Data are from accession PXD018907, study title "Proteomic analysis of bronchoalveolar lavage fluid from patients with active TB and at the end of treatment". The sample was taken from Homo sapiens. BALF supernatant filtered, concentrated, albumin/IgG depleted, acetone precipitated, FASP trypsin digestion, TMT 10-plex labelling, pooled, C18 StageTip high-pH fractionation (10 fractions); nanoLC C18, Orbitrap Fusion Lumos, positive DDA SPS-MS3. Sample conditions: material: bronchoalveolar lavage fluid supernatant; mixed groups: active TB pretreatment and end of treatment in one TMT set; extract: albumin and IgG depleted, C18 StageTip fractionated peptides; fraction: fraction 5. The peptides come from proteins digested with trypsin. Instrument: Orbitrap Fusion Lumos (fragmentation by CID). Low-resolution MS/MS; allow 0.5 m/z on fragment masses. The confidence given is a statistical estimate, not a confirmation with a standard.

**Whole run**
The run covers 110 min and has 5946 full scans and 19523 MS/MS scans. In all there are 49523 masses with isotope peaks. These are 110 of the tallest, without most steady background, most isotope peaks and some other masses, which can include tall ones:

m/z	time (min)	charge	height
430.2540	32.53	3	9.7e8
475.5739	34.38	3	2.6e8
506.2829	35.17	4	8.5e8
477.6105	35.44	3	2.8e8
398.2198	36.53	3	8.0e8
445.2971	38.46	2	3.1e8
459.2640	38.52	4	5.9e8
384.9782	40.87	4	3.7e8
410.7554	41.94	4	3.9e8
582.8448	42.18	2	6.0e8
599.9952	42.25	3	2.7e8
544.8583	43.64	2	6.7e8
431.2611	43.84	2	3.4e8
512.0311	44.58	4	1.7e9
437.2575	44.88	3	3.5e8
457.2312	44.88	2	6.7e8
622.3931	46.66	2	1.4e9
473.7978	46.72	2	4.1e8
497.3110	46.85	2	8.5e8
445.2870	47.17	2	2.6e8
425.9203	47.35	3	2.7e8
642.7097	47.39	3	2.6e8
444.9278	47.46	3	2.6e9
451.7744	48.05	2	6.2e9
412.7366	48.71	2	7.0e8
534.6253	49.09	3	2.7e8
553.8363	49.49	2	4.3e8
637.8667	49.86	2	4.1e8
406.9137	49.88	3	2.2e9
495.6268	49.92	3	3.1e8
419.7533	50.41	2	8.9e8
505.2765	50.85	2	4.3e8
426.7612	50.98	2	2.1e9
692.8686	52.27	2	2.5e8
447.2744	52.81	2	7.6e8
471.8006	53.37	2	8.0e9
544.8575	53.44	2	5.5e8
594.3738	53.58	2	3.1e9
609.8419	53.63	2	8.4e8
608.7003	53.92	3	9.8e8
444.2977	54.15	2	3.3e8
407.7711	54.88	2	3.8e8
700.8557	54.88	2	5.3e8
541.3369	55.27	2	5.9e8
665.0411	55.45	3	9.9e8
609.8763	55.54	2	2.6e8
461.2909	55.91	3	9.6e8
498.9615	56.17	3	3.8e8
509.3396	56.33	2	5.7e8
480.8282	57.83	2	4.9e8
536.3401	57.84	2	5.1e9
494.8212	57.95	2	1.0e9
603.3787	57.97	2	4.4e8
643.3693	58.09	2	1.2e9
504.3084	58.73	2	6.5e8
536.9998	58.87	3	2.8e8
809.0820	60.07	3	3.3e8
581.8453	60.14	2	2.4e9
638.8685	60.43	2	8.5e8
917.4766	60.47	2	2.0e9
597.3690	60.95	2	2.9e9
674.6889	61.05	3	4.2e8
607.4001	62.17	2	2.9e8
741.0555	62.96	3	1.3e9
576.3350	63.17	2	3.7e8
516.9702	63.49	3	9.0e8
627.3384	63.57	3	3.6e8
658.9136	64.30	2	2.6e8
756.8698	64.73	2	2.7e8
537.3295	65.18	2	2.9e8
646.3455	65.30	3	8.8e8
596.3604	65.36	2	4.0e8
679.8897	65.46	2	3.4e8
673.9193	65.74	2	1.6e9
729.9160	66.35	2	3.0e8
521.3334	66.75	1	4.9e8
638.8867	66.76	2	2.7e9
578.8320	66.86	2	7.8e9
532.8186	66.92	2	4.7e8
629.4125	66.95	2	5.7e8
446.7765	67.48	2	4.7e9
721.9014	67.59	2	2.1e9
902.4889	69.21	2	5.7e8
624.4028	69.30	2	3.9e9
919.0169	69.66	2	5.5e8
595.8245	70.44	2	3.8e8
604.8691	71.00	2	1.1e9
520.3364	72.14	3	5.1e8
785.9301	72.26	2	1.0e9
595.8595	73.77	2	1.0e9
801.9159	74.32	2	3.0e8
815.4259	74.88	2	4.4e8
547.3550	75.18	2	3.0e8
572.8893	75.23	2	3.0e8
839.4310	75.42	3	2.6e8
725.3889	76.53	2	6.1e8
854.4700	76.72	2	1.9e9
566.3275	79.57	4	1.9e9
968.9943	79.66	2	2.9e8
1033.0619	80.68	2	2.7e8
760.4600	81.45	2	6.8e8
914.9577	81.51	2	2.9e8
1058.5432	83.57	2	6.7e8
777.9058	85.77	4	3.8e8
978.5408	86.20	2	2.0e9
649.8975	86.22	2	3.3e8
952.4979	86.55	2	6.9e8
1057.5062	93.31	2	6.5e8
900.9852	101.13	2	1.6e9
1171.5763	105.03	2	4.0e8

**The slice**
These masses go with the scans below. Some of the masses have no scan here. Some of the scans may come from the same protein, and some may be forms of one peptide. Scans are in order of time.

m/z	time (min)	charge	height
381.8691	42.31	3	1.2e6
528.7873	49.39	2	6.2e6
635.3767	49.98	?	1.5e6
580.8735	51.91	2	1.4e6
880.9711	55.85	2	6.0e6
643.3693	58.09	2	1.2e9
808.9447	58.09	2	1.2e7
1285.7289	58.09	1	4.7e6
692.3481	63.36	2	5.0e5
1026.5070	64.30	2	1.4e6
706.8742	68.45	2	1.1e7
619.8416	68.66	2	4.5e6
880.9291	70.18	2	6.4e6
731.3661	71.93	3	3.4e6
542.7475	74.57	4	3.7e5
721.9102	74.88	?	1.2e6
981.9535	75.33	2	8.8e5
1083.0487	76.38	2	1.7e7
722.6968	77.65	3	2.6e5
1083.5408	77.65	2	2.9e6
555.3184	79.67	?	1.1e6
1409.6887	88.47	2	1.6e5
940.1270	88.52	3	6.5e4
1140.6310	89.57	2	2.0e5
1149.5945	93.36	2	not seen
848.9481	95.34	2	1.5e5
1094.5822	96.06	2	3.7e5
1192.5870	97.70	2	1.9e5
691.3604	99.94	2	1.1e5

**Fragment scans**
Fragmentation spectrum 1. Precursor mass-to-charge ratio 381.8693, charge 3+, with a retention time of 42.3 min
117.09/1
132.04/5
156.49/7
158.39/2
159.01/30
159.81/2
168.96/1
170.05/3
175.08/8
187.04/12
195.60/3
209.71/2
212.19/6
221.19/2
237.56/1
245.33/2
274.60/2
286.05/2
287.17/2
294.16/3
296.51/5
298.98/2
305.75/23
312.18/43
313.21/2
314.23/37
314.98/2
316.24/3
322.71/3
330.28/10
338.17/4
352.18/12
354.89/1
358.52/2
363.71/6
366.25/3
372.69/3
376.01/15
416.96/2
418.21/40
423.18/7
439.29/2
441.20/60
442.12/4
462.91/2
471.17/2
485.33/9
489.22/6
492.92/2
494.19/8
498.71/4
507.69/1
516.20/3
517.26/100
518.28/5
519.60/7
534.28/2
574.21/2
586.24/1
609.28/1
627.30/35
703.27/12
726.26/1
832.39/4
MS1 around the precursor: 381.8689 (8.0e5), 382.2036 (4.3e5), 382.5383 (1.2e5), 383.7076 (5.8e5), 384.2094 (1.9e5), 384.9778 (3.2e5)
Annotation: 175.08 -> y1 +R, 312.18 -> y2 +H, 441.20 -> y3 +E, 221.19 -> y3²⁺, 627.30 -> y4 +W, 314.23 -> y4²⁺, 363.71 -> y5²⁺ +V, 418.21 -> b2 +[TMT6plex]-GM, 517.26 -> b3 +V, 703.27 -> b4 +W, 352.18 -> b4²⁺, 832.39 -> b5 +E, 485.33 -> b6²⁺ +H, 294.16 -> y2-H2O, 423.18 -> y3-H2O, 489.22 -> a3, 376.01 -> precursor-H2O³⁺, 159.01 -> W immonium, 442.12 -> y3 M+1, 518.28 -> b3 M+1
Candidate: [TMT6plex]-GMVWEHR, probability 0.99

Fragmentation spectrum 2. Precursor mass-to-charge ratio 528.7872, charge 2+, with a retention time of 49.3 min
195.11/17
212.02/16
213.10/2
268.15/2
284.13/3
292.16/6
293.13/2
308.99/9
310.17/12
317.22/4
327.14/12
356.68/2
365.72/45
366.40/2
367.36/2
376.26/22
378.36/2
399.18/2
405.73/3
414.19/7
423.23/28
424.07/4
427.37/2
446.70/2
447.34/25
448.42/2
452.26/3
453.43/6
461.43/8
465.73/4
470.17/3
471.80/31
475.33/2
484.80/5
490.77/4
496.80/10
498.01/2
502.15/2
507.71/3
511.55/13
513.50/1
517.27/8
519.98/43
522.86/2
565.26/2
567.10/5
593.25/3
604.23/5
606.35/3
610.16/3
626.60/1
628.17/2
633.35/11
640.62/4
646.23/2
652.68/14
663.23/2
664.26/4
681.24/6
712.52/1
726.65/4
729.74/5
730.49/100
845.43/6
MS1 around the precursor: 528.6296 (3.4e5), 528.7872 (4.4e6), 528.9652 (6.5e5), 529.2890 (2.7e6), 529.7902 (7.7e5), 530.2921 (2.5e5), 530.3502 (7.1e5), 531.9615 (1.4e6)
Annotation: 376.26 -> y1 +K[TMT6plex], 447.34 -> y2 +A, 633.35 -> y3 +W, 730.49 -> y4 +P, 365.72 -> y4²⁺, 845.43 -> y5 +D, 423.23 -> y5²⁺, 471.80 -> y6²⁺ +P, 212.02 -> b2 +NP, 327.14 -> b3 +D, 610.16 -> b5 +PW, 681.24 -> b6 +A, 195.11 -> b2-NH3, 308.99 -> b3-H2O, 310.17 -> b3-NH3, 593.25 -> b5-NH3, 664.26 -> b6-NH3, 519.98 -> precursor-H2O²⁺, 448.42 -> y2 M+1
Candidate: NPDPWAK[TMT6plex], probability 0.99

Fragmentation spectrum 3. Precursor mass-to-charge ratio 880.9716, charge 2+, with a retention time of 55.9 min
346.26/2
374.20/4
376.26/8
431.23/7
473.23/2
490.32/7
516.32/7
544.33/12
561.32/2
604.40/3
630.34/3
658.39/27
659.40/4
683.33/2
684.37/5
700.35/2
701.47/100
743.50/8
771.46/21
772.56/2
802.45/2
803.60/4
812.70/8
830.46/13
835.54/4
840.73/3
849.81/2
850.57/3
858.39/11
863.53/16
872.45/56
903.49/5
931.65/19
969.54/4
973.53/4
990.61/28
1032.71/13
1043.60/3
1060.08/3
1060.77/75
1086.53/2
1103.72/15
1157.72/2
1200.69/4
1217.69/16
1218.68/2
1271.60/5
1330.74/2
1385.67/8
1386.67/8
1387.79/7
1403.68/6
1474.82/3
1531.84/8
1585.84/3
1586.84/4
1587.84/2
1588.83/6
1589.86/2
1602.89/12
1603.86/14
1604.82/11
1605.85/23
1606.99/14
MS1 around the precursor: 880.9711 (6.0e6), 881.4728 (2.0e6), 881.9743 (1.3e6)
Annotation: 376.26 -> y1 +K[TMT6plex], 490.32 -> y2 +N, 604.40 -> y3 +N, 701.47 -> y4 +P, 830.46 -> y5 +E, 990.61 -> y6 +C[Carbamidomethyl], 1103.72 -> y7 +L, 1217.69 -> y8 +N, 1330.74 -> y9 +L, 1474.82 -> y11 +SG, 374.20 -> b2 +[TMT6plex]-GS, 431.23 -> b3 +G, 544.33 -> b4 +L, 658.39 -> b5 +N, 771.46 -> b6 +L, 931.65 -> b7 +C[Carbamidomethyl], 1060.77 -> b8 +E, 1157.72 -> b9 +P, 1271.60 -> b10 +N, 1385.67 -> b11 +N, 473.23 -> y2-NH3, 684.37 -> y4-NH3, 973.53 -> y6-NH3, 1200.69 -> y8-NH3, 1043.60 -> b8-NH3, 346.26 -> a2, 516.32 -> a4, 630.34 -> a5, 743.50 -> a6, 903.49 -> a7, 659.40 -> b5 M+1, 772.56 -> b6 M+1, 1218.68 -> y8 M+1, 1386.67 -> b11 M+1
Candidate: [TMT6plex]-GSGLNLC[Carbamidomethyl]EPNNK[TMT6plex], probability 0.99

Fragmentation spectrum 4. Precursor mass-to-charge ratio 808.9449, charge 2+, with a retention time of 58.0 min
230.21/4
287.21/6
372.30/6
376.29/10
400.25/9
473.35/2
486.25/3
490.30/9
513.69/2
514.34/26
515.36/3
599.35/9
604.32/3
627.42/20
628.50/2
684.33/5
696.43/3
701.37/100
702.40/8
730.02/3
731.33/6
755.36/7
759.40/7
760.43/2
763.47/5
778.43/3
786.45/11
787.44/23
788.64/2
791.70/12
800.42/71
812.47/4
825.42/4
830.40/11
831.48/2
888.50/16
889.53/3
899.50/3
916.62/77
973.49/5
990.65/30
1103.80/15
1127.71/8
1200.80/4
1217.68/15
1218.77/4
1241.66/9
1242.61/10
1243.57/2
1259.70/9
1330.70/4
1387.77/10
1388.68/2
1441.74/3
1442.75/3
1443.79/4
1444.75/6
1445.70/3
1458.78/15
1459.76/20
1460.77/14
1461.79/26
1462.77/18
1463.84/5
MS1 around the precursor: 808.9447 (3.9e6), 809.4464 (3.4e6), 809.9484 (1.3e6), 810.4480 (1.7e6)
Against scan 3, the neutral mass is about 144.05 Da lighter. Recurring here: that scan's y1, y2, y3, y4, y5, y6, y8 and y9. Shifted by that mass: that scan's b3 to 287.21 (b1 here), b4 to 400.25 (b2 here), b5 to 514.34 (b3 here), b6 to 627.42 (b4 here), b7 to 787.44 (b5 here).
Annotation: 376.29 -> y1 +K[TMT6plex], 490.30 -> y2 +N, 604.32 -> y3 +N, 701.37 -> y4 +P, 830.40 -> y5 +E, 990.65 -> y6 +C[Carbamidomethyl], 1217.68 -> y8 +NL, 1330.70 -> y9 +L, 287.21 -> b1 +[TMT6plex]-G, 400.25 -> b2 +L, 514.34 -> b3 +N, 627.42 -> b4 +L, 787.44 -> b5 +C[Carbamidomethyl], 916.62 -> b6 +E, 1127.71 -> b8 +PN, 1241.66 -> b9 +N, 473.35 -> y2-NH3, 684.33 -> y4-NH3, 812.47 -> y5-H2O, 973.49 -> y6-NH3, 899.50 -> b6-NH3, 372.30 -> a2, 486.25 -> a3, 599.35 -> a4, 759.40 -> a5, 888.50 -> a6, 800.42 -> precursor-H2O²⁺, 515.36 -> b3 M+1, 628.50 -> b4 M+1, 702.40 -> y4 M+1, 831.48 -> y5 M+1, 1218.77 -> y8 M+1
Candidate: [TMT6plex]-GLNLC[Carbamidomethyl]EPNNK[TMT6plex], probability 0.99

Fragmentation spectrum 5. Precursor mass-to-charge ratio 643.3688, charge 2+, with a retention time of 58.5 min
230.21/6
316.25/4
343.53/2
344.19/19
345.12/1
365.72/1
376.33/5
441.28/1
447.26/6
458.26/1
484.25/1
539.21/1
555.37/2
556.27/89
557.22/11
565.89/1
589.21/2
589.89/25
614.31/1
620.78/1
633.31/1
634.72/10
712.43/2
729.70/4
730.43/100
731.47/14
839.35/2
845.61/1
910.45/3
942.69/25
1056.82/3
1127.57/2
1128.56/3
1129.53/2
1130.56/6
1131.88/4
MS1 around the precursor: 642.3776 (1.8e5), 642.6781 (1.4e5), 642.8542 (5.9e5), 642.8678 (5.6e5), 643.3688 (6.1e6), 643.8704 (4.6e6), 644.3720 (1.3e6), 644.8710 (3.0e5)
Against scan 2, the neutral mass is about 229.16 Da heavier. Recurring here: scan 2's y1, y2 and y4. Moved by the same mass: scan 2's b2 to 441.28, b3 to 556.27, b6 to 910.45.
Annotation: 376.33 -> y1 +K[TMT6plex], 447.26 -> y2 +A, 730.43 -> y4 +PW, 942.69 -> y6 +PD, 344.19 -> b1 +[TMT6plex]-N, 441.28 -> b2 +P, 556.27 -> b3 +D, 910.45 -> b6 +PWA, 539.21 -> b3-NH3, 316.25 -> a1, 557.22 -> b3 M+1, 731.47 -> y4 M+1
Candidate: [TMT6plex]-NPDPWAK[TMT6plex], probability 0.99

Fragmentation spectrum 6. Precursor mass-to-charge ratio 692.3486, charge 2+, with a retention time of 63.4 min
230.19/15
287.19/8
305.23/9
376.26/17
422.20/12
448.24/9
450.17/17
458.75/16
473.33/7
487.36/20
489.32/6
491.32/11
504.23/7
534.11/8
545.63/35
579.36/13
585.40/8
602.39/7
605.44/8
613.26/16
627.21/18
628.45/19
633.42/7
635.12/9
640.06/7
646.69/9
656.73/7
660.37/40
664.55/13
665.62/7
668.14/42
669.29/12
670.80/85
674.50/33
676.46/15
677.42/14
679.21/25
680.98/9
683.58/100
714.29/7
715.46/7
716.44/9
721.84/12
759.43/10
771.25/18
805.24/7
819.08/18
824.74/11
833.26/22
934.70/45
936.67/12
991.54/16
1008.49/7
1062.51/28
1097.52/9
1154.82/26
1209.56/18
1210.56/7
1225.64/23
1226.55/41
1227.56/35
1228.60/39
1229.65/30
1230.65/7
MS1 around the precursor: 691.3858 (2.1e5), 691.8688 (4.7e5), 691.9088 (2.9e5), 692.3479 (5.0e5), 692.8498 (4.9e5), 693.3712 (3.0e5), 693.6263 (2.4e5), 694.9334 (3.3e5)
Annotation: 714.29 -> y6, 771.25 -> y7 +G, 1097.52 -> y9 +YY, 287.19 -> b1 +[TMT6plex]-G, 613.26 -> b3 +YY, 833.26 -> b5 +GY, 991.54 -> b7 +TG, 1062.51 -> b8 +A, 1209.56 -> b9 +F, 376.26 -> y3-NH3, 534.11 -> y5-NH3, 422.20 -> a2, 585.40 -> a3, 805.24 -> a5, 450.17 -> y4 or b2, 934.70 -> y8 or b6, 683.58 -> precursor-H2O²⁺, 1210.56 -> b9 M+1
Candidate: [TMT6plex]-GYYGYTGAFR, probability 0.99

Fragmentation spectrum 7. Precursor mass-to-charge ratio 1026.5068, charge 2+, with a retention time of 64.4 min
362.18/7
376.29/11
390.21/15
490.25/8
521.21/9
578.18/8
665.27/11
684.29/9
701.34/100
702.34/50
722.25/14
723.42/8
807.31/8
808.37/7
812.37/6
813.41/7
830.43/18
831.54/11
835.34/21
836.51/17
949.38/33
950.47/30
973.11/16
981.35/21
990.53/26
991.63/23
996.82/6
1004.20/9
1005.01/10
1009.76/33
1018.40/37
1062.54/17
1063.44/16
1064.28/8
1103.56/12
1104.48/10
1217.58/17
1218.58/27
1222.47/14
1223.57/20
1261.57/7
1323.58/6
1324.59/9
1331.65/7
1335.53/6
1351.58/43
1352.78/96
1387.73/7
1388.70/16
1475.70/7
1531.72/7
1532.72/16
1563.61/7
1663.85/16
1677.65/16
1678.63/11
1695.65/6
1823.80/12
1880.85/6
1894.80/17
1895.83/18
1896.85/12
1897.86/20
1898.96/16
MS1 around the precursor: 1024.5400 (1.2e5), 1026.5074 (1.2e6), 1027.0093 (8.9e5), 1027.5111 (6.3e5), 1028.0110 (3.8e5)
Against scan 3, this peptide measures about 291.07 Da heavier. Recurring here: scan 3's y1, y2, y4, y5, y6, y7 and y8. Shifted by that mass: that scan's b2 to 665.27 (b4 here), b3 to 722.25 (b5 here), b4 to 835.34 (b6 here), b5 to 949.38 (b7 here), b6 to 1062.54 (b8 here).
Annotation: 376.29 -> y1 +K[TMT6plex], 490.25 -> y2 +N, 701.34 -> y4 +PN, 830.43 -> y5 +E, 990.53 -> y6 +C[Carbamidomethyl], 1103.56 -> y7 +L, 1217.58 -> y8 +N, 1387.73 -> y10 +GL, 1531.72 -> y12 +GS, 390.21 -> b1 +[TMT6plex]-C[Carbamidomethyl], 521.21 -> b2 +M, 578.18 -> b3 +G, 665.27 -> b4 +S, 722.25 -> b5 +G, 835.34 -> b6 +L, 949.38 -> b7 +N, 1062.54 -> b8 +L, 1222.47 -> b9 +C[Carbamidomethyl], 1351.58 -> b10 +E, 684.29 -> y4-NH3, 812.37 -> y5-H2O, 813.41 -> y5-NH3, 362.18 -> a1, 807.31 -> a6, 1323.58 -> a10, 1018.40 -> precursor-NH3²⁺, 702.34 -> y4 M+1, 723.42 -> b5 M+1, 831.54 -> y5 M+1, 1104.48 -> y7 M+1
Candidate: [TMT6plex]-C[Carbamidomethyl]MGSGLNLC[Carbamidomethyl]EPNNK[TMT6plex], probability 0.99

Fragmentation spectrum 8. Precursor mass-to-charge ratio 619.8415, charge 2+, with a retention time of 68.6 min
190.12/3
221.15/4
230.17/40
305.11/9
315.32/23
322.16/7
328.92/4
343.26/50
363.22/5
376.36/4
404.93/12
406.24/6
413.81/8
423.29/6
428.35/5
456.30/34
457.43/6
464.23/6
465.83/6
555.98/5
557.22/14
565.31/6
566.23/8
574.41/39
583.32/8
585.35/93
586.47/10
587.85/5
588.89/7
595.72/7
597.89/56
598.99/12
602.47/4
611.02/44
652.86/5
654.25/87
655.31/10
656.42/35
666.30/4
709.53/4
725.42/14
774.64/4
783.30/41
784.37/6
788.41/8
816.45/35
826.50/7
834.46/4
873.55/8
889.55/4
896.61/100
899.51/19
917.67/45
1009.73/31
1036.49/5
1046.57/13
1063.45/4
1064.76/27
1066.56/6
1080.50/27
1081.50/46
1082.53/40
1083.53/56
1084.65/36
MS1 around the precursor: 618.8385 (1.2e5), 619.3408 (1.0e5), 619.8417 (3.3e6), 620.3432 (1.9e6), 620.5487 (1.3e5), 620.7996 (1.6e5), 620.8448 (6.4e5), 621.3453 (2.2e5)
Annotation: 322.16 -> y2 +FR, 423.29 -> y3 +T, 583.32 -> y4 +C[Carbamidomethyl], 654.25 -> y5 +A, 783.30 -> y6 +E, 896.61 -> y7 +L, 343.26 -> b1 +[TMT6plex]-L, 456.30 -> b2 +L, 585.35 -> b3 +E, 656.42 -> b4 +A, 816.45 -> b5 +C[Carbamidomethyl], 1064.76 -> b7 +TF, 305.11 -> y2-NH3, 406.24 -> y3-NH3, 565.31 -> y4-H2O, 566.23 -> y4-NH3, 899.51 -> b6-H2O, 1046.57 -> b7-H2O, 315.32 -> a1, 428.35 -> a2, 788.41 -> a5, 889.55 -> a6, 611.02 -> precursor-H2O²⁺, 457.43 -> b2 M+1, 586.47 -> b3 M+1, 655.31 -> y5 M+1, 784.37 -> y6 M+1
Candidate: [TMT6plex]-LLEAC[Carbamidomethyl]TFR, probability 0.99

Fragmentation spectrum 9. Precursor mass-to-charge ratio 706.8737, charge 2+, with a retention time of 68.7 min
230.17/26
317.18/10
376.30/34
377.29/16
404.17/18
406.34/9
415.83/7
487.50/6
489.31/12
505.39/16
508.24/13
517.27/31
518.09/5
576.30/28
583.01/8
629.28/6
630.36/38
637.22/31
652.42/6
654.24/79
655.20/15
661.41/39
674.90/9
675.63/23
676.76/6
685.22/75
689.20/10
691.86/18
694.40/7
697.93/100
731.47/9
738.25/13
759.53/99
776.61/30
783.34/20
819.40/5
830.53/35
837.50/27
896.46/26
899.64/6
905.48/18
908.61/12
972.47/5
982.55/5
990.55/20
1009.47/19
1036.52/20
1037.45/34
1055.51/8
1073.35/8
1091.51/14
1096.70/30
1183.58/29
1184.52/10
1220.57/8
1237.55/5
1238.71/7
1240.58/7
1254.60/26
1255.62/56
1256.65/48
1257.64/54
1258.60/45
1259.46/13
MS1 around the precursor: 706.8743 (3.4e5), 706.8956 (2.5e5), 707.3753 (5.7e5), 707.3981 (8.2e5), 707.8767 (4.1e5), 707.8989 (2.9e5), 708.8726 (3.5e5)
Compared with scan 8, this peptide measures about 174.06 Da heavier. The peaks in common include scan 8's y5, y6 and y7. Shifted by that mass: that scan's b1 to 517.27 (b3 here), b2 to 630.36 (b4 here), b3 to 759.53 (b5 here), b4 to 830.53 (b6 here), b5 to 990.55 (b7 here).
Annotation: 654.24 -> y5, 783.34 -> y6 +E, 896.46 -> y7 +L, 1009.47 -> y8 +L, 505.39 -> y8²⁺, 1096.70 -> y9 +S, 317.18 -> b1 +[TMT6plex]-S, 404.17 -> b2 +S, 517.27 -> b3 +L, 630.36 -> b4 +L, 759.53 -> b5 +E, 830.53 -> b6 +A, 990.55 -> b7 +C[Carbamidomethyl], 1091.51 -> b8 +T, 1238.71 -> b9 +F, 406.34 -> y3-NH3, 972.47 -> b7-H2O, 1220.57 -> b9-H2O, 376.30 -> a2, 489.31 -> a3, 731.47 -> a5, 697.93 -> precursor-H2O²⁺, 518.09 -> b3 M+1, 655.20 -> y5 M+1
Candidate: [TMT6plex]-SSLLEAC[Carbamidomethyl]TFR, probability 0.99

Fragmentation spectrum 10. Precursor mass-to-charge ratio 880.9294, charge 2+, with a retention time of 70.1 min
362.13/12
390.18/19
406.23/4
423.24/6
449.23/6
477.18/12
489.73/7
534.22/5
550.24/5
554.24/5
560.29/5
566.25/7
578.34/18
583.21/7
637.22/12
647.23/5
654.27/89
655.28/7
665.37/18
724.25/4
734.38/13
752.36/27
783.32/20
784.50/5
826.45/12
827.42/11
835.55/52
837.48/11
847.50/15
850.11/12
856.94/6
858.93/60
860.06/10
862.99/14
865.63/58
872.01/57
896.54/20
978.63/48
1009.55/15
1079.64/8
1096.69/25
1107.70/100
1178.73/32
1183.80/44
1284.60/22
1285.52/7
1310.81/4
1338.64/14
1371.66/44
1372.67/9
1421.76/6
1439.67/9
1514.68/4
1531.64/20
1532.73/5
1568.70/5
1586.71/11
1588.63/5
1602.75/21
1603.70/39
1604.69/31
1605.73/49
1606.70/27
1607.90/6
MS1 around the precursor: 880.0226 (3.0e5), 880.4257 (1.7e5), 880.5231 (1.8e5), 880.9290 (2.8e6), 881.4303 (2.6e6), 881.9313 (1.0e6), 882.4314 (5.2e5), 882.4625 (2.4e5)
Relative to scan 9, this peptide measures about 348.11 Da heavier. Shared peaks include that scan's y5, y6, y7, y8 and y9. Shifted by that mass: scan 9's b1 to 665.37 (b4 here), b2 to 752.36 (b5 here), b3 to 865.63 (b6 here), b4 to 978.63 (b7 here), b5 to 1107.70 (b8 here).
Annotation: 423.24 -> y3 +TFR, 583.21 -> y4 +C[Carbamidomethyl], 654.27 -> y5 +A, 783.32 -> y6 +E, 896.54 -> y7 +L, 1009.55 -> y8 +L, 1096.69 -> y9 +S, 1183.80 -> y10 +S, 1284.60 -> y11 +T, 1371.66 -> y12 +S, 390.18 -> b1 +[TMT6plex]-C[Carbamidomethyl], 477.18 -> b2 +S, 578.34 -> b3 +T, 665.37 -> b4 +S, 752.36 -> b5 +S, 865.63 -> b6 +L, 978.63 -> b7 +L, 1107.70 -> b8 +E, 1178.73 -> b9 +A, 1338.64 -> b10 +C[Carbamidomethyl], 1439.67 -> b11 +T, 1586.71 -> b12 +F, 406.23 -> y3-NH3, 566.25 -> y4-NH3, 560.29 -> b3-H2O, 647.23 -> b4-H2O, 734.38 -> b5-H2O, 847.50 -> b6-H2O, 1421.76 -> b11-H2O, 1568.70 -> b12-H2O, 362.13 -> a1, 449.23 -> a2, 550.24 -> a3, 724.25 -> a5, 837.48 -> a6, 1310.81 -> a10, 637.22 -> y5-NH3 or a4, 1079.64 -> y9-NH3 or a8, 872.01 -> precursor-H2O²⁺, 655.28 -> y5 M+1, 784.50 -> y6 M+1, 1285.52 -> y11 M+1, 1372.67 -> y12 M+1
Candidate: [TMT6plex]-C[Carbamidomethyl]STSSLLEAC[Carbamidomethyl]TFR, probability 0.99

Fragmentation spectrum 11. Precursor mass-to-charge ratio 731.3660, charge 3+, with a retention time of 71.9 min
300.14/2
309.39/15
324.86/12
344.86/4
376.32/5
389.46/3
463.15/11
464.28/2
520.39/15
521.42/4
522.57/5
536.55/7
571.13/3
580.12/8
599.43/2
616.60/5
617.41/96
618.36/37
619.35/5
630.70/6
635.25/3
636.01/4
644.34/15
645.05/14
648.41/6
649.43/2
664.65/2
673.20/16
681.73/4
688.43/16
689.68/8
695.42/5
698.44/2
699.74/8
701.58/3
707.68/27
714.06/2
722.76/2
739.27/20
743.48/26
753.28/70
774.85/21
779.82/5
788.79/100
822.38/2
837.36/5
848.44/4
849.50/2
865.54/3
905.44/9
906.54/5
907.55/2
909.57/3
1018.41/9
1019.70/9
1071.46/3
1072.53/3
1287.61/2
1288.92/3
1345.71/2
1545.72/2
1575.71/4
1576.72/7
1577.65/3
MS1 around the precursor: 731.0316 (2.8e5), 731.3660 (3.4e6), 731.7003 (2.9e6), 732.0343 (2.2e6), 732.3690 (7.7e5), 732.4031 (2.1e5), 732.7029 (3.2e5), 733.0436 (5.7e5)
Annotation: 376.32 -> y1 +K[TMT6plex], 520.39 -> y3 +GS, 617.41 -> y4 +P, 309.39 -> y4²⁺, 688.43 -> y5 +A, 344.86 -> y5²⁺, 848.44 -> y6 +C[Carbamidomethyl], 905.44 -> y7 +G, 648.41 -> b3 +[TMT6plex]-RFD, 324.86 -> b3²⁺, 389.46 -> b4²⁺ +E, 1071.46 -> b6 +FF, 1287.61 -> b8 +SE, 644.34 -> b8²⁺, 673.20 -> b9²⁺ +G, 753.28 -> b10²⁺ +C[Carbamidomethyl], 1575.71 -> b11 +A, 788.79 -> b11²⁺, 865.54 -> b13²⁺ +PG, 599.43 -> y4-H2O, 463.15 -> b5²⁺ or y2, 521.42 -> y3 M+1, 618.36 -> y4 M+1, 649.43 -> b3 M+1, 849.50 -> y6 M+1
Candidate: [TMT6plex]-RFDEFFSEGC[Carbamidomethyl]APGSK[TMT6plex], probability 0.99

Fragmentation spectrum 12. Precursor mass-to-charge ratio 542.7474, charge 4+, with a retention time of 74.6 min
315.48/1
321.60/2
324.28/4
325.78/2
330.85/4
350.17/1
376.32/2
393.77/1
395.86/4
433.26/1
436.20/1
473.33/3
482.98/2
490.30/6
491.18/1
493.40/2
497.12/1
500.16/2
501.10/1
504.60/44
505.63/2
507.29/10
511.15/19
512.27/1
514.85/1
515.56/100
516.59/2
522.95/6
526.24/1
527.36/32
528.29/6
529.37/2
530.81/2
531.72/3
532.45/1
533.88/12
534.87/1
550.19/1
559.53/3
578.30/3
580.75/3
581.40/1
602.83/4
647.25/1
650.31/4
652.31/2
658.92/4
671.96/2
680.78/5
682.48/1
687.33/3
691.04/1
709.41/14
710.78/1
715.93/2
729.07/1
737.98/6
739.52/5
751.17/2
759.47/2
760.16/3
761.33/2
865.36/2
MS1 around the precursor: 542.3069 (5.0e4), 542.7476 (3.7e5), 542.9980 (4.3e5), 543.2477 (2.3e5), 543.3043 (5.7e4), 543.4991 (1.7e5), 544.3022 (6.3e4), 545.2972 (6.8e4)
Annotation: 511.15 -> y8²⁺, 602.83 -> y10²⁺ +SP, 680.78 -> y12²⁺ +GV, 709.41 -> y13²⁺ +G, 490.30 -> b2 +[TMT6plex]-FL, 650.31 -> b3 +C[Carbamidomethyl], 491.18 -> b2 M+1
Candidate: [TMT6plex]-FLC[Carbamidomethyl]TGGVSPYADPNTC[Carbamidomethyl]R and an aluminium ion in place of three protons (+23.958 Da), position not fixed by the fragments, probability 0.90

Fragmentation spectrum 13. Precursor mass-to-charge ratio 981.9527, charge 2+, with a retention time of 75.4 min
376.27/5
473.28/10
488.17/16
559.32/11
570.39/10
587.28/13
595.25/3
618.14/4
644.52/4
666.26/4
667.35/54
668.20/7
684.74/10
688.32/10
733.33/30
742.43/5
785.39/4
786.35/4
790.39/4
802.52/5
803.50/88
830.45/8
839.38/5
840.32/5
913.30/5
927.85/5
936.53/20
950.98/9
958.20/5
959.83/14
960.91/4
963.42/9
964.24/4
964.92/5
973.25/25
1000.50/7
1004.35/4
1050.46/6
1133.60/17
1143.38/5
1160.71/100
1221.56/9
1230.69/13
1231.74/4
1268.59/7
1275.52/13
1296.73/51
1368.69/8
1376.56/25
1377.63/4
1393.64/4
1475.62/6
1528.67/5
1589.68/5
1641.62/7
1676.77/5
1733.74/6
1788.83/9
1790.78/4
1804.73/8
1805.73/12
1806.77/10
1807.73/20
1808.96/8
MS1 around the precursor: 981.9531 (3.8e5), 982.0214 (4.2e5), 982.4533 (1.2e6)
Annotation: 595.25 -> y4, 742.43 -> y5 +F, 913.30 -> y7 +GN, 1000.50 -> y8 +S, 1160.71 -> y9 +C[Carbamidomethyl], 1275.52 -> y10 +D, 1376.56 -> y11 +T, 1475.62 -> y12 +V, 1589.68 -> y13 +N, 1676.77 -> y14 +S, 488.17 -> b3 +[TMT6plex]-GSN, 587.28 -> b4 +V, 688.32 -> b5 +T, 803.50 -> b6 +D, 963.42 -> b7 +C[Carbamidomethyl], 1050.46 -> b8 +S, 1221.56 -> b10 +GN, 1368.69 -> b11 +F, 1528.67 -> b12 +C[Carbamidomethyl], 1641.62 -> b13 +L, 1788.83 -> b14 +F, 839.38 -> y6-NH3, 1143.38 -> y9-NH3, 570.39 -> b4-NH3, 785.39 -> b6-H2O, 559.32 -> a4, 973.25 -> precursor-H2O²⁺, 964.24 -> b7 M+1, 1377.63 -> y11 M+1
Candidate: [TMT6plex]-GSNVTDC[Carbamidomethyl]SGNFC[Carbamidomethyl]LFR, probability 0.99

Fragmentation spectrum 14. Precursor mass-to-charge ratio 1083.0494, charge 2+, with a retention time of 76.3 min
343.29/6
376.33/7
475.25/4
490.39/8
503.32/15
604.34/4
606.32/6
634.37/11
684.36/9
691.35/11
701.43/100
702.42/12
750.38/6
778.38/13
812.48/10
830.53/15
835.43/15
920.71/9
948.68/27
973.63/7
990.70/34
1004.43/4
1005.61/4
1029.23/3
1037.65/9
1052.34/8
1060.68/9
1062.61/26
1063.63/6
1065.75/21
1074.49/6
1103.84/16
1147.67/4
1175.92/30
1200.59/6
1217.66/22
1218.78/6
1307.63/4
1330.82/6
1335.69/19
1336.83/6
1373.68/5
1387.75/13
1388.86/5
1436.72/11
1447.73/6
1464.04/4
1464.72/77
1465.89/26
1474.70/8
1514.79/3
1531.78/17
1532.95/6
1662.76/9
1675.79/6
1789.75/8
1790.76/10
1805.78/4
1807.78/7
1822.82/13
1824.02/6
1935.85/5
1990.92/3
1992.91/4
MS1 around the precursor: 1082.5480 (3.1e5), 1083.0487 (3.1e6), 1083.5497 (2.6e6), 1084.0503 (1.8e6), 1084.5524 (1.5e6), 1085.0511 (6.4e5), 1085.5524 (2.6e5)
Compared with scan 7, the neutral mass is about 113.09 Da heavier. Shared peaks include that scan's y1, y2, y4, y5, y6, y8, y10 and y12. Shifted by that mass: that scan's b1 to 503.32 (b2 here), b2 to 634.37 (b3 here), b3 to 691.35 (b4 here), b4 to 778.38 (b5 here), b5 to 835.43 (b6 here).
Annotation: 376.33 -> y1 +K[TMT6plex], 490.39 -> y2 +N, 604.34 -> y3 +N, 701.43 -> y4 +P, 830.53 -> y5 +E, 990.70 -> y6 +C[Carbamidomethyl], 1217.66 -> y8 +NL, 1330.82 -> y9 +L, 1387.75 -> y10 +G, 1474.70 -> y11 +S, 1531.78 -> y12 +G, 1662.76 -> y13 +M, 1822.82 -> y14 +C[Carbamidomethyl], 343.29 -> b1 +[TMT6plex]-L, 503.32 -> b2 +C[Carbamidomethyl], 634.37 -> b3 +M, 691.35 -> b4 +G, 778.38 -> b5 +S, 835.43 -> b6 +G, 948.68 -> b7 +L, 1062.61 -> b8 +N, 1335.69 -> b10 +LC[Carbamidomethyl], 1464.72 -> b11 +E, 1675.79 -> b13 +PN, 1789.75 -> b14 +N, 684.36 -> y4-NH3, 812.48 -> y5-H2O, 973.63 -> y6-NH3, 1200.59 -> y8-NH3, 1514.79 -> y12-NH3, 1805.78 -> y14-NH3, 1447.73 -> b11-NH3, 475.25 -> a2, 606.32 -> a3, 750.38 -> a5, 1147.67 -> a9, 1307.63 -> a10, 1436.72 -> a11, 702.42 -> y4 M+1, 1063.63 -> b8 M+1, 1218.78 -> y8 M+1, 1336.83 -> b10 M+1, 1388.86 -> y10 M+1, 1465.89 -> b11 M+1, 1532.95 -> y12 M+1, 1790.76 -> b14 M+1
Candidate: [TMT6plex]-LC[Carbamidomethyl]MGSGLNLC[Carbamidomethyl]EPNNK[TMT6plex], probability 0.99

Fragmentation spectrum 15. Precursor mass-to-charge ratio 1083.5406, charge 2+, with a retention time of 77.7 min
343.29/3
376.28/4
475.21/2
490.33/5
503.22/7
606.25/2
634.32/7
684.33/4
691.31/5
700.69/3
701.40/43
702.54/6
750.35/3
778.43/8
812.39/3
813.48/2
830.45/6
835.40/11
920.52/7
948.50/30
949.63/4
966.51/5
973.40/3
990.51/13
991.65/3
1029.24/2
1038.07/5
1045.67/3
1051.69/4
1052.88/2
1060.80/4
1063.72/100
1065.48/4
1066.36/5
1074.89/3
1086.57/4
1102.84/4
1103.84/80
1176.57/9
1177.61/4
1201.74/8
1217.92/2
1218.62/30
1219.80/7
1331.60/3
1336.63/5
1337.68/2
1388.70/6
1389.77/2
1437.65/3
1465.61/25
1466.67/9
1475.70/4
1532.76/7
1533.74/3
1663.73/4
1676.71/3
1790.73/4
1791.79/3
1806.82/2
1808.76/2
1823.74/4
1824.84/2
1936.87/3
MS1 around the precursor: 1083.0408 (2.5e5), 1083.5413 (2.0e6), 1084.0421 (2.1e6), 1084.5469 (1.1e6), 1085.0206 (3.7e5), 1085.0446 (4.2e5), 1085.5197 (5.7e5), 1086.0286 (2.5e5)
Compared with scan 14, the neutral mass is about 0.98 Da heavier. Recurring here: that scan's b5, b6, b7, y1, y2, y4, y5 and y6.
Annotation: 376.28 -> y1 +K[TMT6plex], 490.33 -> y2 +N, 701.40 -> y4 +PN, 830.45 -> y5 +E, 990.51 -> y6 +C[Carbamidomethyl], 1218.62 -> y8 +N[Deamidated]L, 1331.60 -> y9 +L, 1388.70 -> y10 +G, 1475.70 -> y11 +S, 1532.76 -> y12 +G, 1663.73 -> y13 +M, 1823.74 -> y14 +C[Carbamidomethyl], 343.29 -> b1 +[TMT6plex]-L, 503.22 -> b2 +C[Carbamidomethyl], 634.32 -> b3 +M, 691.31 -> b4 +G, 778.43 -> b5 +S, 835.40 -> b6 +G, 948.50 -> b7 +L, 1063.72 -> b8 +N[Deamidated], 1176.57 -> b9 +L, 1336.63 -> b10 +C[Carbamidomethyl], 1465.61 -> b11 +E, 1676.71 -> b13 +PN, 1790.73 -> b14 +N, 684.33 -> y4-NH3, 812.39 -> y5-H2O, 973.40 -> y6-NH3, 1086.57 -> y7-NH3, 1806.82 -> y14-NH3, 475.21 -> a2, 606.25 -> a3, 750.35 -> a5, 920.52 -> a7, 1437.65 -> a11, 702.54 -> y4 M+1, 949.63 -> b7 M+1, 991.65 -> y6 M+1, 1177.61 -> b9 M+1, 1219.80 -> y8 M+1, 1337.68 -> b10 M+1, 1389.77 -> y10 M+1, 1466.67 -> b11 M+1, 1533.74 -> y12 M+1, 1791.79 -> b14 M+1, 1824.84 -> y14 M+1
Candidate: [TMT6plex]-LC[Carbamidomethyl]MGSGLN[Deamidated]LC[Carbamidomethyl]EPNNK[TMT6plex], probability 0.99

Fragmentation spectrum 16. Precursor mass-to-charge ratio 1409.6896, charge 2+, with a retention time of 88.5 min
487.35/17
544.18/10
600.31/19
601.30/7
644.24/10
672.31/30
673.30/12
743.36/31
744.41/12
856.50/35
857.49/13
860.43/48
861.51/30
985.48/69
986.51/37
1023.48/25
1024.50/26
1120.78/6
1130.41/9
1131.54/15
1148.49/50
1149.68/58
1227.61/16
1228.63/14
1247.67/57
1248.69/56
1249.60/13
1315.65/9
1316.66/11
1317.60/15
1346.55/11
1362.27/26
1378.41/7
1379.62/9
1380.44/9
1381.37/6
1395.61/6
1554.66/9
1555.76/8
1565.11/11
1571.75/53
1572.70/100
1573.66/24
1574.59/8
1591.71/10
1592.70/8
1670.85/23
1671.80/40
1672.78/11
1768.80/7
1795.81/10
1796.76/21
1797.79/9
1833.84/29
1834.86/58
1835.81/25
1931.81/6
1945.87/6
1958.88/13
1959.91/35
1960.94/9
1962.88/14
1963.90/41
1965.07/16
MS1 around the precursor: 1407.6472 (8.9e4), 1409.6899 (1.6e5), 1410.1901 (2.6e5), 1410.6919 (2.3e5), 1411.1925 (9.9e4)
Annotation: 600.31 -> y5, 860.43 -> y7 +PY, 1023.48 -> y8 +Y, 1227.61 -> y10 +GF, 1571.75 -> y13 +C[Carbamidomethyl]PS, 1670.85 -> y14 +V, 1833.84 -> y15 +Y, 1962.88 -> y16 +E, 487.35 -> b2 +[TMT6plex]-QE, 544.18 -> b3 +G, 672.31 -> b4 +Q, 743.36 -> b5 +A, 856.50 -> b6 +L, 985.48 -> b7 +E, 1148.49 -> b8 +Y, 1247.67 -> b9 +V, 1591.71 -> b12 +C[Carbamidomethyl]PS, 1795.81 -> b14 +GF, 1958.88 -> b15 +Y, 1554.66 -> y13-NH3, 1945.87 -> y16-NH3, 1130.41 -> b8-H2O, 1131.54 -> b8-NH3, 644.24 -> a4, 1379.62 -> a10, 601.30 -> y5 M+1, 673.30 -> b4 M+1, 744.41 -> b5 M+1, 857.49 -> b6 M+1, 861.51 -> y7 M+1, 986.51 -> b7 M+1, 1228.63 -> y10 M+1, 1555.76 -> y13-NH3 M+1, 1592.70 -> b12 M+1
Candidate: [TMT6plex]-QEGQALEYVC[Carbamidomethyl]PSGFYPYPVQTR, probability 0.99

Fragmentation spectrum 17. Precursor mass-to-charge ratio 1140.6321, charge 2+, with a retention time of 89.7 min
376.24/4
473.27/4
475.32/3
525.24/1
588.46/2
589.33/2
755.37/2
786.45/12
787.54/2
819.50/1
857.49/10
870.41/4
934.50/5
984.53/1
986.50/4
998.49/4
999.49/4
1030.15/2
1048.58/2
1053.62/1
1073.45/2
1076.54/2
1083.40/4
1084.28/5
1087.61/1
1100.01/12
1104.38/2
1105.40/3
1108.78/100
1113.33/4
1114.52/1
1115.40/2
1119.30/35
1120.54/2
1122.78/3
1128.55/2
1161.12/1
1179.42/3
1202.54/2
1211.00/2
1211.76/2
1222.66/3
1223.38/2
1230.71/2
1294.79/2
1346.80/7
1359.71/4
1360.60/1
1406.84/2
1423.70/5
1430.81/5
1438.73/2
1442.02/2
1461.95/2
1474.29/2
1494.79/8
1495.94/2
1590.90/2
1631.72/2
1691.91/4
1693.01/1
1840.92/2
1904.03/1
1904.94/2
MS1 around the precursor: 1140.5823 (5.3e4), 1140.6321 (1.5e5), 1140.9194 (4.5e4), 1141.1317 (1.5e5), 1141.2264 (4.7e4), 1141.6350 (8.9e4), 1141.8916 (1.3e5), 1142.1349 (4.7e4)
Annotation: 376.24 -> y1 +K[TMT6plex], 475.32 -> y2 +V, 588.46 -> y3 +I, 786.45 -> y5 +PT, 857.49 -> y6 +A, 986.50 -> y7 +E, 1346.80 -> y10 +NVF, 1461.95 -> y11 +D, 1590.90 -> y12 +E, 1691.91 -> y13 +T, 589.33 -> b3 +[TMT6plex]-M[Oxidation]LV, 934.50 -> b6 +TED, 1048.58 -> b7 +N, 1423.70 -> b10 +VFE, 1494.79 -> b11 +A, 473.27 -> b2-NH3, 787.54 -> y5 M+1, 1495.94 -> b11 M+1, 1693.01 -> y13 M+1
Candidate: [TMT6plex]-M[Oxidation]LVTEDNVFEAPTIVK[TMT6plex], probability 0.99

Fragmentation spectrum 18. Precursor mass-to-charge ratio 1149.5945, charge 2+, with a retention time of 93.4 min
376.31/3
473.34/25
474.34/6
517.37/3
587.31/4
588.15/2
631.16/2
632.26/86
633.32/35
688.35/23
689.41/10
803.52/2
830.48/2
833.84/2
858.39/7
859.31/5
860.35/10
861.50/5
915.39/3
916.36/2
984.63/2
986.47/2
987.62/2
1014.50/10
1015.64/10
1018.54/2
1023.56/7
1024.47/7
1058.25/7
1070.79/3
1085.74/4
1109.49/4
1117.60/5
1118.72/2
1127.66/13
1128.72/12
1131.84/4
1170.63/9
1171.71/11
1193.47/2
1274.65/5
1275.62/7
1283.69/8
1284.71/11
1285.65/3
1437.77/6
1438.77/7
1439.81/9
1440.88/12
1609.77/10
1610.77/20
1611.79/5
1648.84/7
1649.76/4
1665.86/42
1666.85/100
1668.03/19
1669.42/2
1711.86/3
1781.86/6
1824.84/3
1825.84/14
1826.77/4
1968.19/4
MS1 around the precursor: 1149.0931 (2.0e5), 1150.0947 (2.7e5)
Annotation: 376.31 -> y1 +K[TMT6plex], 473.34 -> y2 +P, 587.31 -> y3 +N, 688.35 -> y4 +T, 803.52 -> y5 +D, 860.35 -> y6 +G, 1023.56 -> y7 +Y, 1170.63 -> y8 +F, 1283.69 -> y9 +I, 1439.81 -> y11 +GV, 1665.86 -> y13 +PE, 517.37 -> b2 +[TMT6plex]-TW, 632.26 -> b3 +D, 858.39 -> b5 +PE, 915.39 -> b6 +G, 1014.50 -> b7 +V, 1127.66 -> b8 +I, 1274.65 -> b9 +F, 1437.77 -> b10 +Y, 1609.77 -> b12 +GD, 1824.84 -> b14 +TN, 1648.84 -> y13-NH3, 1109.49 -> b8-H2O, 830.48 -> a5, 986.47 -> a7, 474.34 -> y2 M+1, 588.15 -> y3 M+1, 633.32 -> b3 M+1, 689.41 -> y4 M+1, 861.50 -> y6 M+1, 1438.77 -> b10 M+1, 1649.76 -> y13-NH3 M+1
Candidate: [TMT6plex]-TWDPEGVIFYGDTNPK[TMT6plex] via the M+1 peak, probability 0.95

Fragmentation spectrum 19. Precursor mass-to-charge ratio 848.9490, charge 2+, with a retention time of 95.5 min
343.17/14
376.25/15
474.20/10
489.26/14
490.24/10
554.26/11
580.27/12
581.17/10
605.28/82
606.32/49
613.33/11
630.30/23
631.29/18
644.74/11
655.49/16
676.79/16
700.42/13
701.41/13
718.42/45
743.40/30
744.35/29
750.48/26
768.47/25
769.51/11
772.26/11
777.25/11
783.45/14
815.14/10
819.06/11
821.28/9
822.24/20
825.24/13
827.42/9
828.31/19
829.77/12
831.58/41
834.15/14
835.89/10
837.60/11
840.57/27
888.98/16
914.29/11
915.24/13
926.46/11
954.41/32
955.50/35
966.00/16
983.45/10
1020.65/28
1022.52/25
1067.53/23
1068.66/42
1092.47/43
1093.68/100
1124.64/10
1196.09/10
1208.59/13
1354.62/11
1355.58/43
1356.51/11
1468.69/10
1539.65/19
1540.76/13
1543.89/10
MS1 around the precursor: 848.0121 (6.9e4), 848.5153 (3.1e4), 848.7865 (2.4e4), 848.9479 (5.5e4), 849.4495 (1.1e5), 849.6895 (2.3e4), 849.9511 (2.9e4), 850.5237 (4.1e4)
Annotation: 630.30 -> y5, 743.40 -> y6 +I, 1092.47 -> y9 +YGE, 1354.62 -> y11 +FD, 343.17 -> b1 +[TMT6plex]-I, 490.24 -> b2 +F, 605.28 -> b3 +D, 768.47 -> b4 +Y, 954.41 -> b6 +GE, 1067.53 -> b7 +I, 926.46 -> a6, 769.51 -> b4 M+1
Candidate: [TMT6plex]-IFDYGEIPNFPR, probability 0.99

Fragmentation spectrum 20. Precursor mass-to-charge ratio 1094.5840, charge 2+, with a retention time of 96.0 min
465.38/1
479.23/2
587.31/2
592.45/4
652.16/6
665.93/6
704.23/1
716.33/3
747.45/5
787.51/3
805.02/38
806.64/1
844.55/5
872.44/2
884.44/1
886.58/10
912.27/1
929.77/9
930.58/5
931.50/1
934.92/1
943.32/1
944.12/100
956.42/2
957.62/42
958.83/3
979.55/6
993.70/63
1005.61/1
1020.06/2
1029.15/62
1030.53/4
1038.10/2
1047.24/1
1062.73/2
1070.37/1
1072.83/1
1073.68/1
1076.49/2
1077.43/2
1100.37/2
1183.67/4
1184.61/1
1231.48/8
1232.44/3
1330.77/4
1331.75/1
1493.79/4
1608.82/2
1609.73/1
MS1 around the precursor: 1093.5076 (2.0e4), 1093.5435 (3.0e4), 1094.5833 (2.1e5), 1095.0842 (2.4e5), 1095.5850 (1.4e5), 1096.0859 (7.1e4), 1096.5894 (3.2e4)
Annotation: 1231.48 -> y10, 587.31 -> b1 +[TMT6plex]-K[TMT6plex], 716.33 -> b2 +E, 787.51 -> b3 +A, 844.55 -> b4 +G, 957.62 -> b5 +I, 1183.67 -> b7 +PE, 592.45 -> b7²⁺, 1330.77 -> b8 +F, 665.93 -> b8²⁺, 1493.79 -> b9 +Y, 747.45 -> b9²⁺, 1608.82 -> b10 +D, 805.02 -> b10²⁺, 886.58 -> b11²⁺ +Y, 944.12 -> b12²⁺ +D, 993.70 -> b13²⁺ +V, 1029.15 -> b14²⁺ +A, 929.77 -> a5, 1184.61 -> b7 M+1, 1232.44 -> y10 M+1, 1331.75 -> b8 M+1, 1609.73 -> b10 M+1
Candidate: [TMT6plex]-K[TMT6plex]EAGIPEFYDYDVAL, probability 0.99

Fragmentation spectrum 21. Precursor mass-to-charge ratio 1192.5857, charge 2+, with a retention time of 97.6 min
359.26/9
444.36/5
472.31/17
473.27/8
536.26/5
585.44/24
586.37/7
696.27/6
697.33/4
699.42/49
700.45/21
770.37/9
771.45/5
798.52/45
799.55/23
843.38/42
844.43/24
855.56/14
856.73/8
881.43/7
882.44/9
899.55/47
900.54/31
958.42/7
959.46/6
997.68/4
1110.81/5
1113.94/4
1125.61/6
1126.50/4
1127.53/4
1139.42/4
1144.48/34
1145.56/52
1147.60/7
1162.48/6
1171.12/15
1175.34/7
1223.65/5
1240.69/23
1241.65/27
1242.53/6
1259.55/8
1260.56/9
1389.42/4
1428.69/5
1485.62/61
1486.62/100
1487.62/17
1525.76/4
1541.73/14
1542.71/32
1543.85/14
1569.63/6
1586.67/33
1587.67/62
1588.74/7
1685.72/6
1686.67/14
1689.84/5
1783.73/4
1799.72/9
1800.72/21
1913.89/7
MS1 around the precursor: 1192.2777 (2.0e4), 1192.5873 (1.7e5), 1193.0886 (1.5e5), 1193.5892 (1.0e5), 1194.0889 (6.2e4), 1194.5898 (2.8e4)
Annotation: 536.26 -> y2 +C[Carbamidomethyl]K[TMT6plex], 696.27 -> y3 +C[Carbamidomethyl], 843.38 -> y4 +F, 958.42 -> y5 +D, 1144.48 -> y6 +W, 1259.55 -> y7 +D, 1485.62 -> y9 +PE, 1586.67 -> y10 +T, 1685.72 -> y11 +V, 1799.72 -> y12 +N, 472.31 -> b2 +[TMT6plex]-EL, 585.44 -> b3 +L, 699.42 -> b4 +N, 798.52 -> b5 +V, 899.55 -> b6 +T, 1125.61 -> b8 +PE, 1240.69 -> b9 +D, 1541.73 -> b11 +WD, 1127.53 -> y6-NH3, 1569.63 -> y10-NH3, 881.43 -> b6-H2O, 882.44 -> b6-NH3, 1223.65 -> b9-NH3, 444.36 -> a2, 770.37 -> a5, 359.26 -> b1 or y1-NH3, 586.37 -> b3 M+1, 700.45 -> b4 M+1, 799.55 -> b5 M+1, 844.43 -> y4 M+1, 900.54 -> b6 M+1
Candidate: [TMT6plex]-ELLNVTPEDWDFC[Carbamidomethyl]C[Carbamidomethyl]K[TMT6plex], probability 0.99

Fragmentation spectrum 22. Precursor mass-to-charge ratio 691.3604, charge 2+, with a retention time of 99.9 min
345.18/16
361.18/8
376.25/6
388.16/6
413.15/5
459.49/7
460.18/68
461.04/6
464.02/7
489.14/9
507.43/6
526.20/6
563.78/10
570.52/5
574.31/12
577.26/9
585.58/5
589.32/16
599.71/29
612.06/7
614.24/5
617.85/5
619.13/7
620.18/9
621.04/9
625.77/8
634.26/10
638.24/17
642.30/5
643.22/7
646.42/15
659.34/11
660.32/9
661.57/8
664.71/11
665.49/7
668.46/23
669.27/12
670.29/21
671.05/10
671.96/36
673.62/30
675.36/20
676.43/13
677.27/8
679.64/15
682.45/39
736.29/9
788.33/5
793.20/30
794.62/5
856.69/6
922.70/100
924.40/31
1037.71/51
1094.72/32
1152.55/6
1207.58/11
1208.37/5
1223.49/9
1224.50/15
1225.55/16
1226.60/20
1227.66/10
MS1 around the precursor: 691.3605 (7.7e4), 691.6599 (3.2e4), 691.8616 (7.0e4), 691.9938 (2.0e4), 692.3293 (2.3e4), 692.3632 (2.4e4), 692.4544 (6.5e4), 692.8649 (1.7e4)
Annotation: 589.32 -> y5, 736.29 -> y6 +F, 922.70 -> y7 +W, 1037.71 -> y8 +D, 460.18 -> b2 +[TMT6plex]-DD, 646.42 -> b3 +W, 793.20 -> b4 +F, 924.40 -> b5 +M, 1094.72 -> b7 +LG, 1207.58 -> b8 +L, 345.18 -> y3 or b1, 682.45 -> precursor-H2O²⁺, 461.04 -> b2 M+1
Candidate: [TMT6plex]-DDWFMLGLR, probability 0.99

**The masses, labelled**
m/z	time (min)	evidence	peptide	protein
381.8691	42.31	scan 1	[TMT6plex]-GMVWEHR	CFB
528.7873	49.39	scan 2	NPDPWAK[TMT6plex]	TF
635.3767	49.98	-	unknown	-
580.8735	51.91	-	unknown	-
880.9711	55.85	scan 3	[TMT6plex]-GSGLNLC[Carbamidomethyl]EPNNK[TMT6plex]	TF
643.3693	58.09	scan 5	[TMT6plex]-NPDPWAK[TMT6plex]	TF
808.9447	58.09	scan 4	[TMT6plex]-GLNLC[Carbamidomethyl]EPNNK[TMT6plex]	TF
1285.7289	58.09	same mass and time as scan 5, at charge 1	[TMT6plex]-NPDPWAK[TMT6plex]	TF
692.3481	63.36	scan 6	[TMT6plex]-GYYGYTGAFR	TF
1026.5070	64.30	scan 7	[TMT6plex]-C[Carbamidomethyl]MGSGLNLC[Carbamidomethyl]EPNNK[TMT6plex]	TF
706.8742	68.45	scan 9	[TMT6plex]-SSLLEAC[Carbamidomethyl]TFR	TF
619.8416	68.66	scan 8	[TMT6plex]-LLEAC[Carbamidomethyl]TFR	TF
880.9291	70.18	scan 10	[TMT6plex]-C[Carbamidomethyl]STSSLLEAC[Carbamidomethyl]TFR	TF
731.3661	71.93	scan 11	[TMT6plex]-RFDEFFSEGC[Carbamidomethyl]APGSK[TMT6plex]	TF
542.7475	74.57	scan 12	[TMT6plex]-FLC[Carbamidomethyl]TGGVSPYADPNTC[Carbamidomethyl]R with an aluminium ion in place of three protons (+23.958 Da); the site is not settled	CFB
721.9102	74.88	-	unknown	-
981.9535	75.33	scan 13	[TMT6plex]-GSNVTDC[Carbamidomethyl]SGNFC[Carbamidomethyl]LFR	TF
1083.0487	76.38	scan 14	[TMT6plex]-LC[Carbamidomethyl]MGSGLNLC[Carbamidomethyl]EPNNK[TMT6plex]	TF
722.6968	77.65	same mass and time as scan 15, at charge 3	[TMT6plex]-LC[Carbamidomethyl]MGSGLN[Deamidated]LC[Carbamidomethyl]EPNNK[TMT6plex]	TF
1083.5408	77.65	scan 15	[TMT6plex]-LC[Carbamidomethyl]MGSGLN[Deamidated]LC[Carbamidomethyl]EPNNK[TMT6plex]	TF
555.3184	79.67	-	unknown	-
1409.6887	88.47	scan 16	[TMT6plex]-QEGQALEYVC[Carbamidomethyl]PSGFYPYPVQTR	CFB
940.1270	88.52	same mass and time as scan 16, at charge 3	[TMT6plex]-QEGQALEYVC[Carbamidomethyl]PSGFYPYPVQTR	CFB
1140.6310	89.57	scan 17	[TMT6plex]-M[Oxidation]LVTEDNVFEAPTIVK[TMT6plex]	ALCAM
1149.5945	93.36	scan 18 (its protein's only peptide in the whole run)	[TMT6plex]-TWDPEGVIFYGDTNPK[TMT6plex] via the M+1 peak	SHBG (rests on one peptide)
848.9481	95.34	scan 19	[TMT6plex]-IFDYGEIPNFPR	PNP
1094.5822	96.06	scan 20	[TMT6plex]-K[TMT6plex]EAGIPEFYDYDVAL	CFB
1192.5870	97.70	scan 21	[TMT6plex]-ELLNVTPEDWDFC[Carbamidomethyl]C[Carbamidomethyl]K[TMT6plex]	NT5DC1
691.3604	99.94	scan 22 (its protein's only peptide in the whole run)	[TMT6plex]-DDWFMLGLR	SHBG (rests on one peptide)

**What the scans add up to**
- Scans 1, 12, 16 and 20: 4 peptides of Complement factor B (CFB, P00751). These scans cover residues 53-74, 479-485, 565-579 and 680-696 of its 764 residues.
- Scans 2, 3, 4, 5, 6, 7, 8, 9, 10, 11, 13, 14 and 15: 11 peptides of Serotransferrin (TF, P02787). These scans cover residues 494-508, 516-530, 532-541, 565-571, 628-642 and 684-696 of its 698 residues.
- Scans 18 and 22: 2 peptides of Sex hormone-binding globulin (SHBG, P04278). These scans cover residues 77-101 of its 402 residues.